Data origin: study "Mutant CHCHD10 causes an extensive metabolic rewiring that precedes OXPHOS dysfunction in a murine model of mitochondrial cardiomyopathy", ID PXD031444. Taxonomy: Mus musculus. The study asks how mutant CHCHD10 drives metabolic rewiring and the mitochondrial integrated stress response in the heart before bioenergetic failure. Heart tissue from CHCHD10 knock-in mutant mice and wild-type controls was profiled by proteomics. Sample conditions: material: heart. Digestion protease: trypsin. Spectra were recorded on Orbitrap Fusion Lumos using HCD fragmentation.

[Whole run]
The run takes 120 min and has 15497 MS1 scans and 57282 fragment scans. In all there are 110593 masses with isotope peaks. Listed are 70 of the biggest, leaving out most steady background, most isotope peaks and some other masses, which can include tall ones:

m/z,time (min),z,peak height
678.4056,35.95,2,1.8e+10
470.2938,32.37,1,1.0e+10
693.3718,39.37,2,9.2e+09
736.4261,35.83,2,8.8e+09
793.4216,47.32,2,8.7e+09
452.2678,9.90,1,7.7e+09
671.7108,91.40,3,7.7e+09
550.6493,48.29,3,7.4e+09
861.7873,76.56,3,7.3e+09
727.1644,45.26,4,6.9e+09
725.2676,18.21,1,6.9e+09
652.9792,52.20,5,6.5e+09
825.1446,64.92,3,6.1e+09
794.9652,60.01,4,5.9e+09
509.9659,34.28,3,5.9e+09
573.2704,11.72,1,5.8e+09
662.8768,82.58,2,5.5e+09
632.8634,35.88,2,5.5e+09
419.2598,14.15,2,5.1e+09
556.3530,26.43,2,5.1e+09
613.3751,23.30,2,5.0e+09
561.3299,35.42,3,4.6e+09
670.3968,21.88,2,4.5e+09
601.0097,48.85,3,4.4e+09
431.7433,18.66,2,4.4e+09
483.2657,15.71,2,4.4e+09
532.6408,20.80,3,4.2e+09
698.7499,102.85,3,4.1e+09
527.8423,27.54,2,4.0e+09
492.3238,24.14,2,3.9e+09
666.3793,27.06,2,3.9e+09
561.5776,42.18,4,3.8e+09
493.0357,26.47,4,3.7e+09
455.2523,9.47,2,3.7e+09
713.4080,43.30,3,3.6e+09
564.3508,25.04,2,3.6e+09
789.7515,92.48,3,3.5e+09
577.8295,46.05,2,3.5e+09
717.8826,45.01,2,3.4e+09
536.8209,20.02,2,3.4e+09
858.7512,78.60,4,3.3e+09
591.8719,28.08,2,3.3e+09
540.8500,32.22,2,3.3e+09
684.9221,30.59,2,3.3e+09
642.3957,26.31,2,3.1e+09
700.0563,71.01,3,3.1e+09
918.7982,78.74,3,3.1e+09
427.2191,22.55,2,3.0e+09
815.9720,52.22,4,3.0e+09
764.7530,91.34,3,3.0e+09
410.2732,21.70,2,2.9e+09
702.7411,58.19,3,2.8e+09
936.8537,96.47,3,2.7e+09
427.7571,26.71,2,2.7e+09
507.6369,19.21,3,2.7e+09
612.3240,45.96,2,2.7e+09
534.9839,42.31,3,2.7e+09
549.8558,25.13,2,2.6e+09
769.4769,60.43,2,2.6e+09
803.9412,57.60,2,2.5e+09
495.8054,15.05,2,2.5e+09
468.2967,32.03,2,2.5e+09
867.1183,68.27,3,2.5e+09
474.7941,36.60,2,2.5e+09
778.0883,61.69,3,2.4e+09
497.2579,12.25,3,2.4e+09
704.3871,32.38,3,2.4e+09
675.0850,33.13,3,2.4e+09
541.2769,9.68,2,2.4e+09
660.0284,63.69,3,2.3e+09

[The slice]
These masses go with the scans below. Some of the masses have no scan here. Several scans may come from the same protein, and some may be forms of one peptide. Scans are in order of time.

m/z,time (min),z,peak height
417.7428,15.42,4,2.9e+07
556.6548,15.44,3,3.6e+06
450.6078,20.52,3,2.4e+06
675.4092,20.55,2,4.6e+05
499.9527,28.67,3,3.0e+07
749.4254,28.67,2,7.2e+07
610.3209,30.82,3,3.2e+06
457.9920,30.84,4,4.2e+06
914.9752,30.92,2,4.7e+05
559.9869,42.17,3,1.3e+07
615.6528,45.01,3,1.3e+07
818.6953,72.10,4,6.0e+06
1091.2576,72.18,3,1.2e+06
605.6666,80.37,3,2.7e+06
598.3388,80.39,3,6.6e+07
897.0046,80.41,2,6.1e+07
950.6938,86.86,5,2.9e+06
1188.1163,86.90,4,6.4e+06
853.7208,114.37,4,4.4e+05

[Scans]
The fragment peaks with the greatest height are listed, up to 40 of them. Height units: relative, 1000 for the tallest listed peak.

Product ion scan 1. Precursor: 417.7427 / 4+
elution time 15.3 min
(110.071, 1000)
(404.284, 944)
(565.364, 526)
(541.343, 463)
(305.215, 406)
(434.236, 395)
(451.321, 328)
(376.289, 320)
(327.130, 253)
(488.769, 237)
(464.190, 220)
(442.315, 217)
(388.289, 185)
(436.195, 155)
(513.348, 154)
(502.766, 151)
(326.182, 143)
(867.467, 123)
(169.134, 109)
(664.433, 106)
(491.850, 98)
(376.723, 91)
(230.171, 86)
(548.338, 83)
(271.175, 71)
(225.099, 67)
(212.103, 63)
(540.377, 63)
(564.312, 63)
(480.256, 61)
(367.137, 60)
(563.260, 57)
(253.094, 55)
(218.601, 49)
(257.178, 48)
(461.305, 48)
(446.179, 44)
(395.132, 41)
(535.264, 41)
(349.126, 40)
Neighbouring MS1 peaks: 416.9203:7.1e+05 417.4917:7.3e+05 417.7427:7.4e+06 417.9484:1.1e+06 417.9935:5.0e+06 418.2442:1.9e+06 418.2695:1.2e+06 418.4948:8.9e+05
Ranked matches: {"[TMTpro]-VHPNDHVNK[TMTpro]": "very high, 99%"}
Fragment annotation:
Imm-H 110.071
int. PN 212.103
int. DH-CO 225.099
int. DH 253.094
b(2)++ 271.175
tag ion 305.215
int. PND 327.130
int. NDH 367.137
a(1) 376.289
b(4)++ 376.723
b(1) 404.284
b(5)++ 434.236
y(1) 451.321
int. HPND 464.190
b(6)++ 502.766
a(2) 513.348
b(2) 541.343
y(2)-NH3 548.338
int. PNDHV 563.260
y(7)++ 564.312
y(2) 565.364
y(3) 664.433
b(5) 867.467

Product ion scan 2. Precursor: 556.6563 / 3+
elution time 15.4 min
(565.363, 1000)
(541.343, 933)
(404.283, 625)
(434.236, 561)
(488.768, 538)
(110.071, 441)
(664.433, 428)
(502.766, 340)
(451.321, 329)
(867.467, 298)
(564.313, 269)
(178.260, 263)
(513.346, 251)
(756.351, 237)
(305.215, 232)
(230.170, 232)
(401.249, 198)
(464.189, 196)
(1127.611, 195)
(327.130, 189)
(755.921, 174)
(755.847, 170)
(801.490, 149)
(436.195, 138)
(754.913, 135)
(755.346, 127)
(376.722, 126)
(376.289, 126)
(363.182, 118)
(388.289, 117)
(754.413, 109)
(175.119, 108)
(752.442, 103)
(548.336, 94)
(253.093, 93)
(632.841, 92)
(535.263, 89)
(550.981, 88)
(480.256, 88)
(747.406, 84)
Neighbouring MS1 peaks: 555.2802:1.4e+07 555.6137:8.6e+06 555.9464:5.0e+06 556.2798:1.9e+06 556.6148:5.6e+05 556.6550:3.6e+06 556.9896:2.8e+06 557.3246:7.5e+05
The same neutral mass as scan 1, at another charge and at about the same time. The peaks in common include that scan's b(4)++, b(5), b(5)++, b(6)++, y(1), y(2), y(3) and y(7)++.
Ranked matches: {"[TMTpro]-VHPNDHVNK[TMTpro]": "very high, 99%"}
Fragment annotation:
Imm-H 110.071
int. DH 253.093
tag ion 305.215
int. PND 327.130
a(1) 376.289
b(4)++ 376.722
y(4)++ 401.249
b(1) 404.283
b(5)++ 434.236
y(1) 451.321
int. HPND 464.189
b(6)++ 502.766
a(2) 513.346
b(2) 541.343
y(2)-NH3 548.336
parent-NH3+++ 550.981
y(7)++ 564.313
y(2) 565.363
y(8)++ 632.841
y(3) 664.433
b(4) 752.442
y(4) 801.490
b(5) 867.467
y(7) 1127.611

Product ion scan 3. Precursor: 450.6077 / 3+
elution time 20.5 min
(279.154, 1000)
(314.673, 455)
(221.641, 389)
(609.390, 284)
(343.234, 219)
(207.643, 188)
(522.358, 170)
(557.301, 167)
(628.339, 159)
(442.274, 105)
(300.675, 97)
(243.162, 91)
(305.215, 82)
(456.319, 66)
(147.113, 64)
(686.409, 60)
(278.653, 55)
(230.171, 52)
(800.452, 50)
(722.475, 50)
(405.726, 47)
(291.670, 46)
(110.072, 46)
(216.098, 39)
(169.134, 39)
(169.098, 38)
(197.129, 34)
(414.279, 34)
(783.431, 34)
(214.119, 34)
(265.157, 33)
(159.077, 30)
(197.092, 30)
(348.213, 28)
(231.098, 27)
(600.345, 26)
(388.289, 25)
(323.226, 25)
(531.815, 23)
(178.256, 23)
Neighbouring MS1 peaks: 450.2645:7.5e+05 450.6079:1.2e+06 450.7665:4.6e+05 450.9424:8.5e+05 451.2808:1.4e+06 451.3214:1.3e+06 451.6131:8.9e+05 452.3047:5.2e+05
Ranked matches: {"[TMTpro]-HDALSAK[TMTpro]": "high, 95%"}
Fragment annotation:
Imm-H 110.072
int. SA 159.077
b(1)++ 221.641
b(2)++ 279.154
tag ion 305.215
b(3)++ 314.673
b(5)-H2O++ 405.726
a(1) 414.279
b(1) 442.274
y(2) 522.358
b(2) 557.301
a(3) 600.345
y(3) 609.390
b(3) 628.339
y(4) 722.475

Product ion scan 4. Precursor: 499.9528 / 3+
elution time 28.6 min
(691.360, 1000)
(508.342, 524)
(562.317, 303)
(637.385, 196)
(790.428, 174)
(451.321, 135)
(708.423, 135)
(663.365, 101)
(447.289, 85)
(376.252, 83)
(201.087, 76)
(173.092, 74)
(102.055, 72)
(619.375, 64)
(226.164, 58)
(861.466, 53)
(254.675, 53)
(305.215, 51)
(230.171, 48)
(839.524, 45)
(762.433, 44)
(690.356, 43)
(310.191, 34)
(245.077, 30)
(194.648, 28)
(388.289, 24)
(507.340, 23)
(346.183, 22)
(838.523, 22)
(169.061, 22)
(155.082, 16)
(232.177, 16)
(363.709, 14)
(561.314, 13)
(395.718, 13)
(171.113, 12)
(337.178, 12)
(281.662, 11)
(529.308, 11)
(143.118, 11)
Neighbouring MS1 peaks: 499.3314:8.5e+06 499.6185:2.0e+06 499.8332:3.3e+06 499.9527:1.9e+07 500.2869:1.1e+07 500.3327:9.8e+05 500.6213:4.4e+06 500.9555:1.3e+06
Ranked matches: {"[TMTpro]-AADEVAEGK[TMTpro]": "very high, 99%"}
Fragment annotation:
Imm-E 102.055
int. VA-CO 143.118
int. VA 171.113
int. AE-CO 173.092
int. AE 201.087
y(1)++ 226.164
int. DE 245.077
y(2)++ 254.675
tag ion 305.215
y(3)-H2O++ 310.191
b(1) 376.252
b(2) 447.289
y(1) 451.321
y(2) 508.342
b(3) 562.317
y(3)-H2O 619.375
y(3) 637.385
a(4) 663.365
b(4) 691.360
y(4) 708.423
a(5) 762.433
b(5) 790.428
b(6) 861.466

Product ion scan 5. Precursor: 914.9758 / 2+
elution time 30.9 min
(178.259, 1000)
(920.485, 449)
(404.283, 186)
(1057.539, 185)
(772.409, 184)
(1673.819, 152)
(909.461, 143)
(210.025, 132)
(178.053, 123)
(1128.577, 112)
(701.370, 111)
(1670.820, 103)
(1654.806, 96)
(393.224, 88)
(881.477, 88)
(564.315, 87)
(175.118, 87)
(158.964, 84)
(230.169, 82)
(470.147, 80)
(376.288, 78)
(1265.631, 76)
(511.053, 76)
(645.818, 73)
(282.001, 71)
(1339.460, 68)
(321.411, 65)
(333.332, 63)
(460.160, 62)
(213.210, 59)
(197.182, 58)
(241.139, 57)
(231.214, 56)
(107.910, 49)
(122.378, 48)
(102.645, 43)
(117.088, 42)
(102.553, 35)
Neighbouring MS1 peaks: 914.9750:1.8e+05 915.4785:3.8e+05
Ranked matches: {"[TMTpro]-VC[Carbamidomethyl]HAHPTLSEAFR": "very high, 99%"}
Fragment annotation:
y(1) 175.118
a(1) 376.288
y(3) 393.224
b(1) 404.283
b(2) 564.315
b(3) 701.370
b(4) 772.409
a(5) 881.477
b(5) 909.461
y(8) 920.485
y(9) 1057.539
y(10) 1128.577
y(11) 1265.631
b(12) 1654.806

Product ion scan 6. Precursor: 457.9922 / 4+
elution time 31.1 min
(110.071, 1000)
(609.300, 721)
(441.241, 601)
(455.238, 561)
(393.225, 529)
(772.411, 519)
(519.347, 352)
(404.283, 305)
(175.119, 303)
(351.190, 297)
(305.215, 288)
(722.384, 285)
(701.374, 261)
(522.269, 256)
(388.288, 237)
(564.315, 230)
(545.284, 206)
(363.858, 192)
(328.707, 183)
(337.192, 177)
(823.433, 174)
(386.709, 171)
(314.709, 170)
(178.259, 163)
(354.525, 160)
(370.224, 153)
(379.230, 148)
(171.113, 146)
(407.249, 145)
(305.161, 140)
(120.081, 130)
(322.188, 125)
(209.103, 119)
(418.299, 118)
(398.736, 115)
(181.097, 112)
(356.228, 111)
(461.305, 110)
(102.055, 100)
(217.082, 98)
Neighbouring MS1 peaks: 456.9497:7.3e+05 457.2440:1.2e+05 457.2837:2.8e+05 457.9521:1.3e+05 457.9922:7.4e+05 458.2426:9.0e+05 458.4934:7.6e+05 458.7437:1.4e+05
Same neutral mass as scan 5, in a different charge state and at about the same time. The peaks in common include scan 5's b(1), b(2), b(3), b(4), y(1) and y(3).
Ranked matches: {"[TMTpro]-VC[Carbamidomethyl]HAHPTLSEAFR": "very high, 99%"}
Fragment annotation:
Imm-E 102.055
Imm-H 110.071
Imm-F 120.081
y(1) 175.119
int. HA 209.103
int. SE 217.082
y(2)-NH3 305.161
tag ion 305.215
y(2) 322.188
b(3)++ 351.190
b(4)++ 386.709
y(3) 393.225
b(1) 404.283
b(5)++ 455.238
y(4) 522.269
b(7)-H2O++ 545.284
b(2) 564.315
y(5) 609.300
b(3) 701.374
y(6) 722.384
b(4) 772.411
y(7) 823.433

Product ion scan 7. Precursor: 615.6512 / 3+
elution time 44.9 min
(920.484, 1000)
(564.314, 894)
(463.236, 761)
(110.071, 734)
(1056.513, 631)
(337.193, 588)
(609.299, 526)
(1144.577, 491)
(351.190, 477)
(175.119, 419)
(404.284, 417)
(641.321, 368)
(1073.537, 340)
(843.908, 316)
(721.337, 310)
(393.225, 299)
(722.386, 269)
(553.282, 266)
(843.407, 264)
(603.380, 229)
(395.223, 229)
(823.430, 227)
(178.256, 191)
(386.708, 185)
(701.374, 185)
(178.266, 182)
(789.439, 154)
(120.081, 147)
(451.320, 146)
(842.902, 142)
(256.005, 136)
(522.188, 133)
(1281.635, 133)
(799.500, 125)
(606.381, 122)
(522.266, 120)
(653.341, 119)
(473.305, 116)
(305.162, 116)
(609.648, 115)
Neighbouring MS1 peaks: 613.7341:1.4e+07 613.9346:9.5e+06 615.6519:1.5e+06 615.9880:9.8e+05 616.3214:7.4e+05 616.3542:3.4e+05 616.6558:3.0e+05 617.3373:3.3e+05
Relative to scan 6, the neutral mass is about 15.99 Da heavier. The peaks in common include scan 6's b(3)++, b(4)++, y(1), y(3), y(4), y(5), y(6) and y(7). Moved by the same mass, divided by the ion's charge: scan 6's b(5)++ to 463.236.
Ranked matches: {"[TMTpro]-VC[Carbamidomethyl]HAH[Oxidation]PTLSEAFR": "high, 90%"}
Fragment annotation:
Imm-H 110.071
Imm-F 120.081
y(1) 175.119
y(2)-NH3 305.162
b(3)++ 351.190
b(4)++ 386.708
y(3) 393.225
b(1) 404.284
b(5)++ 463.236
int. C[Carbamidomethyl]HAH[Oxidation] 522.188
y(4) 522.266
b(7)-H2O++ 553.282
b(2) 564.314
y(5) 609.299
parent-H2O+++ 609.648
y(11)++ 641.321
b(9)-H2O++ 653.341
b(3) 701.374
y(12)++ 721.337
y(6) 722.386
y(7) 823.430
y(8) 920.484
y(9)-NH3 1056.513
y(9) 1073.537
y(10) 1144.577
y(11) 1281.635

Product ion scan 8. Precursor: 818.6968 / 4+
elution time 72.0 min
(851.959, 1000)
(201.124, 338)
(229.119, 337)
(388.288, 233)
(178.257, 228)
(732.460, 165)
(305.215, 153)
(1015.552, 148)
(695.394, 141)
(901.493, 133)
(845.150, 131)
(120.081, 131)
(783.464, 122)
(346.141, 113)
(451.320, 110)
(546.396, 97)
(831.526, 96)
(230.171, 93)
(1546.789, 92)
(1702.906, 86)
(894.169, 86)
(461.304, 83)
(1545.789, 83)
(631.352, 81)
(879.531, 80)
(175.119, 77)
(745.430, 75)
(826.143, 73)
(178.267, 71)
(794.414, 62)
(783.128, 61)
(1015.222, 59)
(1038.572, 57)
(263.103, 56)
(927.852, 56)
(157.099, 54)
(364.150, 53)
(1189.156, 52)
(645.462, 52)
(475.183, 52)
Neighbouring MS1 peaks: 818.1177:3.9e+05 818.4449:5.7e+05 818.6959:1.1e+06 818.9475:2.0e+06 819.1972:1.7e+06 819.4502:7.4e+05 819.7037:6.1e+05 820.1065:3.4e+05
Ranked matches: {"VEFDTFGELK[TMTpro]VPTDK[TMTpro]YYGAQTVR": "very high, 99%"}
Fragment annotation:
Imm-F 120.081
y(1) 175.119
a(2) 201.124
b(2) 229.119
int. FD 263.103
tag ion 305.215
int. FDT-H2O 346.141
int. FDT 364.150
int. LK[TMTpro] 546.396
y(6) 631.352
int. LK[TMTpro]V 645.462
y(9)++ 695.394
int. GELK[TMTpro] 732.460
y(14)+++ 745.430
y(15)+++ 783.128
y(15)+++ M+1 783.464
y(7) 794.414
y(16)+++ 826.143
y(17)+++ 845.150
y(12)++ 851.959
y(18)+++ 894.169
y(13)++ 901.493
y(19)+++ 927.852
y(21)+++ 1015.222
y(21)+++ M+1 1015.552
y(12) 1702.906

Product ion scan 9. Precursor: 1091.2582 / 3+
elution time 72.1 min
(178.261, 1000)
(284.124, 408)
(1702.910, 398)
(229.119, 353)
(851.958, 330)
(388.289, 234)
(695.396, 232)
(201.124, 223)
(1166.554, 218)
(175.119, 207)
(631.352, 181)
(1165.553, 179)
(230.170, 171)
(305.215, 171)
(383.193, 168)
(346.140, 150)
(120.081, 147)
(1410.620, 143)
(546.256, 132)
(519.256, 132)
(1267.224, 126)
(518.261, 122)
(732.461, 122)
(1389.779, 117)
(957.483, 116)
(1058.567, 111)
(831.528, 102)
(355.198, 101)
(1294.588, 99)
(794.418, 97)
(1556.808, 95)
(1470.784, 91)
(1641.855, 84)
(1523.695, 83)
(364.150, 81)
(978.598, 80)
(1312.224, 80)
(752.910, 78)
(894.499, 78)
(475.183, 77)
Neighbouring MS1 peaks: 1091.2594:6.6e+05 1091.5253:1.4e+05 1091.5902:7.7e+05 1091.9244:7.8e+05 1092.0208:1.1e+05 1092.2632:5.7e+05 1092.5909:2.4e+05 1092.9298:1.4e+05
The same neutral mass as scan 8, in a different charge state and at about the same time. The peaks in common include scan 8's b(2), y(1), y(6), y(7), y(9)++, y(12) and y(12)++.
Ranked matches: {"VEFDTFGELK[TMTpro]VPTDK[TMTpro]YYGAQTVR": "high, 90%"}
Fragment annotation:
Imm-F 120.081
y(1) 175.119
a(2) 201.124
b(2) 229.119
tag ion 305.215
int. FDT-H2O 346.140
int. FDT 364.150
y(6) 631.352
y(9)++ 695.396
int. GELK[TMTpro] 732.461
y(10)++ 752.910
y(7) 794.418
y(12)++ 851.958
y(8) 957.483
y(17)++ 1267.224
y(9) 1389.779
b(10) 1470.784
y(12) 1702.910

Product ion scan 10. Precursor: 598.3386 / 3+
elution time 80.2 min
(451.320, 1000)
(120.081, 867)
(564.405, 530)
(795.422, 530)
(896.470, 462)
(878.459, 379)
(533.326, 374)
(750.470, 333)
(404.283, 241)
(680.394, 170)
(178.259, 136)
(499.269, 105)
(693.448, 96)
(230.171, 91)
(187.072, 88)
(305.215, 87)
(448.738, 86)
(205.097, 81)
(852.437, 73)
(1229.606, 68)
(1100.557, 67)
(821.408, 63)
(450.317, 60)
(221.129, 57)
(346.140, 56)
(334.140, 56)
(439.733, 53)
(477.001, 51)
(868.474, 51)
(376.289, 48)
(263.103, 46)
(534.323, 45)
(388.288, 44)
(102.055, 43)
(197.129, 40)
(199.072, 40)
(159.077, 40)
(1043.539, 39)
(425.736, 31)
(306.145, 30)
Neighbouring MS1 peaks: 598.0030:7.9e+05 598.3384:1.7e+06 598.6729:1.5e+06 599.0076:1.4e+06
Ranked matches: {"[TMTpro]-VEFDTFGELK[TMTpro]": "very high, 99%"}
Fragment annotation:
Imm-E 102.055
Imm-F 120.081
int. GE-CO 159.077
int. GE 187.072
int. FG 205.097
int. FD 263.103
tag ion 305.215
int. TFG 306.145
int. FGE 334.140
a(1) 376.289
b(1) 404.283
y(1) 451.320
b(2) 533.326
y(2) 564.405
b(3) 680.394
y(3) 693.448
y(4) 750.470
b(4) 795.422
a(5) 868.474
b(5)-H2O 878.459
b(5) 896.470
b(6) 1043.539
b(7) 1100.557
b(8) 1229.606

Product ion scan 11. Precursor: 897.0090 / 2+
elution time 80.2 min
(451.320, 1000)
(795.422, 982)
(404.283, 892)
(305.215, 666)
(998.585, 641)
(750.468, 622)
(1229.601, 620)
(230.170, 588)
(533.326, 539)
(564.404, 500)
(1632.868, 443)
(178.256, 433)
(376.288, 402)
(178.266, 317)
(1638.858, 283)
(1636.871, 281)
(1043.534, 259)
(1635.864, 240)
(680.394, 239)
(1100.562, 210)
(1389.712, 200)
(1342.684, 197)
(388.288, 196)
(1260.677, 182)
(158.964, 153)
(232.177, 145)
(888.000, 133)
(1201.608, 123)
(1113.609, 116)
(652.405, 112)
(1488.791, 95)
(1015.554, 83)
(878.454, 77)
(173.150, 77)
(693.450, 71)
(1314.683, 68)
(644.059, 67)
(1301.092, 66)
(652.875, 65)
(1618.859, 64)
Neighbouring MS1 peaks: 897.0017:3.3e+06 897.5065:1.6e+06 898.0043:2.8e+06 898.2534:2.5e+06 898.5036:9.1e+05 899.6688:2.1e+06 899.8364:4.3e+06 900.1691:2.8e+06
The same neutral mass as scan 10, in a different charge state and at about the same time. Shared peaks include that scan's b(4), b(6), b(7), b(8), y(1), y(2), y(3) and y(4).
Ranked matches: {"[TMTpro]-VEFDTFGELK[TMTpro]": "high, 90%"}
Fragment annotation:
tag ion 305.215
a(1) 376.288
b(1) 404.283
y(1) 451.320
b(2) 533.326
y(2) 564.404
a(3) 652.405
b(3) 680.394
y(3) 693.450
y(4) 750.468
b(4) 795.422
b(5)-H2O 878.454
parent-H2O++ 888.000
y(6) 998.585
b(6) 1043.534
b(7) 1100.562
y(7) 1113.609
a(8) 1201.608
b(8) 1229.601
y(8) 1260.677
a(9) 1314.683
b(9) 1342.684
y(9) 1389.712

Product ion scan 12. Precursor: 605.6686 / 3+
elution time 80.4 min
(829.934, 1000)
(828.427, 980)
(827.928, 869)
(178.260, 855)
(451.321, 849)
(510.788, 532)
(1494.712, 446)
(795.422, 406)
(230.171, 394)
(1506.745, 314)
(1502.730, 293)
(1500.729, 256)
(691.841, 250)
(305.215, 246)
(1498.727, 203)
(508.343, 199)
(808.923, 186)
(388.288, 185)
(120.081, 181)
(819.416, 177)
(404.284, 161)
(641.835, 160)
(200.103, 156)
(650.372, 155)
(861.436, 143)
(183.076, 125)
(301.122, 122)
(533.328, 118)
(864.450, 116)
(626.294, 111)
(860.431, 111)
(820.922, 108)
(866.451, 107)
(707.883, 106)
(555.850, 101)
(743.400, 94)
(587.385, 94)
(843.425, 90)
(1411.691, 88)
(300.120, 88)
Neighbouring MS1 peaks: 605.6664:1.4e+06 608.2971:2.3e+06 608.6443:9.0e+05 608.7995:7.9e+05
Ranked matches: unidentified

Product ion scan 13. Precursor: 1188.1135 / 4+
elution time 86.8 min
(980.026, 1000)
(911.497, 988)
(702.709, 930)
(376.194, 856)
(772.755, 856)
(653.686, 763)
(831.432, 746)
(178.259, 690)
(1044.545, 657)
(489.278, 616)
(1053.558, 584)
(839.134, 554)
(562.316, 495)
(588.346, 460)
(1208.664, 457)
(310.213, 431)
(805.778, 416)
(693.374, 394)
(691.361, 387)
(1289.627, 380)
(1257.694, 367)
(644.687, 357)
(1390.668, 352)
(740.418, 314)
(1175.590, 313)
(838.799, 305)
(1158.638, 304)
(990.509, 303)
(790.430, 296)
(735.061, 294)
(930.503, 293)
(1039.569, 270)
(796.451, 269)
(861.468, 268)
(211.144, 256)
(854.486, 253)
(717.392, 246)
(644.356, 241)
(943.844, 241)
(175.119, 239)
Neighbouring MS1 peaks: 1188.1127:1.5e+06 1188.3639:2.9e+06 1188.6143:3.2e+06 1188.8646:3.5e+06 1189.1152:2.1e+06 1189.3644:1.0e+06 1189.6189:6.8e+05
Against scan 4, this peptide measures about 3251.59 Da heavier. The peaks in common include scan 4's b(3), b(4), b(5) and b(6).
Ranked matches: {"[TMTpro]-AADEVAEGK[TMTpro]LNDHFPLVVWQTGSGTQTNMNVNEVISNR": "very high, 99%"}
Fragment annotation:
y(1) 175.119
int. PL 211.144
int. PLV 310.213
y(3) 376.194
y(4) 489.278
b(3) 562.316
y(5) 588.346
b(13)+++ 653.686
b(4) 691.361
b(14)+++ 702.709
y(6) 717.392
b(15)+++ 735.061
b(9)++ 740.418
b(16)+++ 772.755
b(5) 790.430
b(17)+++ 805.778
y(7) 831.432
b(18)+++ 838.799
b(18)+++ M+1 839.134
b(6) 861.468
b(12)++ 911.497
y(8) 930.503
b(13)++ 980.026
b(7) 990.509
y(9) 1044.545
b(14)++ 1053.558
b(16)++ 1158.638
y(10) 1175.590
b(18)++ 1257.694
y(11) 1289.627
y(12) 1390.668

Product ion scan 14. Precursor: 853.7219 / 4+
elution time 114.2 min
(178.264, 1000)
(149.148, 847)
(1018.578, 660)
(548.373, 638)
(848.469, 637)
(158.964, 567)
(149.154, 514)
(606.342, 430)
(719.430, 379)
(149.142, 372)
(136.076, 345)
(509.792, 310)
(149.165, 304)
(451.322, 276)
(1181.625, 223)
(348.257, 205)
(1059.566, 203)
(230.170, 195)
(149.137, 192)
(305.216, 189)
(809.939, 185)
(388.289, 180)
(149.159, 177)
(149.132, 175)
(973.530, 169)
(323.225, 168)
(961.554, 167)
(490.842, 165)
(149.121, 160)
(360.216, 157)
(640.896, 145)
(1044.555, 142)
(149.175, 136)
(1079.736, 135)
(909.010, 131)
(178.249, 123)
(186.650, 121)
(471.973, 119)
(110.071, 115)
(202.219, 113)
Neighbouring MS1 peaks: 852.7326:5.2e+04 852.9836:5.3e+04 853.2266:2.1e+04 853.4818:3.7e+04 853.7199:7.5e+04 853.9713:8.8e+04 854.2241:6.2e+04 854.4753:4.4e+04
Ranked matches: {"[TMTpro]-ETAIELGYLTAEQFDEW[Dioxidation]VK[TMTpro]PK[TMTpro]": "moderate, 80%"}
Fragment annotation:
Imm-Y 136.076
tag ion 305.216
y(1) 451.322
y(3)++ 490.842
y(2) 548.373
b(3) 606.342
y(5)-NH3++ 640.896
b(4) 719.430
b(5) 848.469
y(9)++ 909.010
b(6) 961.554
y(10)++ 973.530
b(7) 1018.578
y(12)++ 1059.566
y(4) 1079.736

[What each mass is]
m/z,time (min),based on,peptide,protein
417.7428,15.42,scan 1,[TMTpro]-VHPNDHVNK[TMTpro],Fh
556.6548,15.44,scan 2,[TMTpro]-VHPNDHVNK[TMTpro],Fh
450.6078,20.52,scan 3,[TMTpro]-HDALSAK[TMTpro],Fh
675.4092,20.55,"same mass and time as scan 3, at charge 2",[TMTpro]-HDALSAK[TMTpro],Fh
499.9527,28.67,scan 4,[TMTpro]-AADEVAEGK[TMTpro],Fh
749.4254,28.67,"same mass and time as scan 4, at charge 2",[TMTpro]-AADEVAEGK[TMTpro],Fh
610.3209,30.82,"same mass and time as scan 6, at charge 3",[TMTpro]-VC[Carbamidomethyl]HAHPTLSEAFR,Dld
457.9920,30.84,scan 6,[TMTpro]-VC[Carbamidomethyl]HAHPTLSEAFR,Dld
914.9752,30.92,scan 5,[TMTpro]-VC[Carbamidomethyl]HAHPTLSEAFR,Dld
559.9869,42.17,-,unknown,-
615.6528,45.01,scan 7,[TMTpro]-VC[Carbamidomethyl]HAH[Oxidation]PTLSEAFR,Dld
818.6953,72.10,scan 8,VEFDTFGELK[TMTpro]VPTDK[TMTpro]YYGAQTVR,Fh
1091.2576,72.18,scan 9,VEFDTFGELK[TMTpro]VPTDK[TMTpro]YYGAQTVR,Fh
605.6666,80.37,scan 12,unknown,-
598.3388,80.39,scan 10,[TMTpro]-VEFDTFGELK[TMTpro],Fh
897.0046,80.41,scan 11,[TMTpro]-VEFDTFGELK[TMTpro],Fh
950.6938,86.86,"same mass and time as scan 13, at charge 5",[TMTpro]-AADEVAEGK[TMTpro]LNDHFPLVVWQTGSGTQTNMNVNEVISNR,Fh
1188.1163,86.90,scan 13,[TMTpro]-AADEVAEGK[TMTpro]LNDHFPLVVWQTGSGTQTNMNVNEVISNR,Fh
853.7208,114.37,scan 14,[TMTpro]-ETAIELGYLTAEQFDEW[Dioxidation]VK[TMTpro]PK[TMTpro] (uncertain),"Fh, if the peptide is right"

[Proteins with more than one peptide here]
- Scans 1, 2, 3, 4, 8, 9, 10, 11 and 13: 6 peptides of Fumarate hydratase, mitochondrial (Fh, P97807). These scans cover residues 49-71, 120-157, 172-180 and 212-218 of its 507 residues. Scan 14 may belong here too.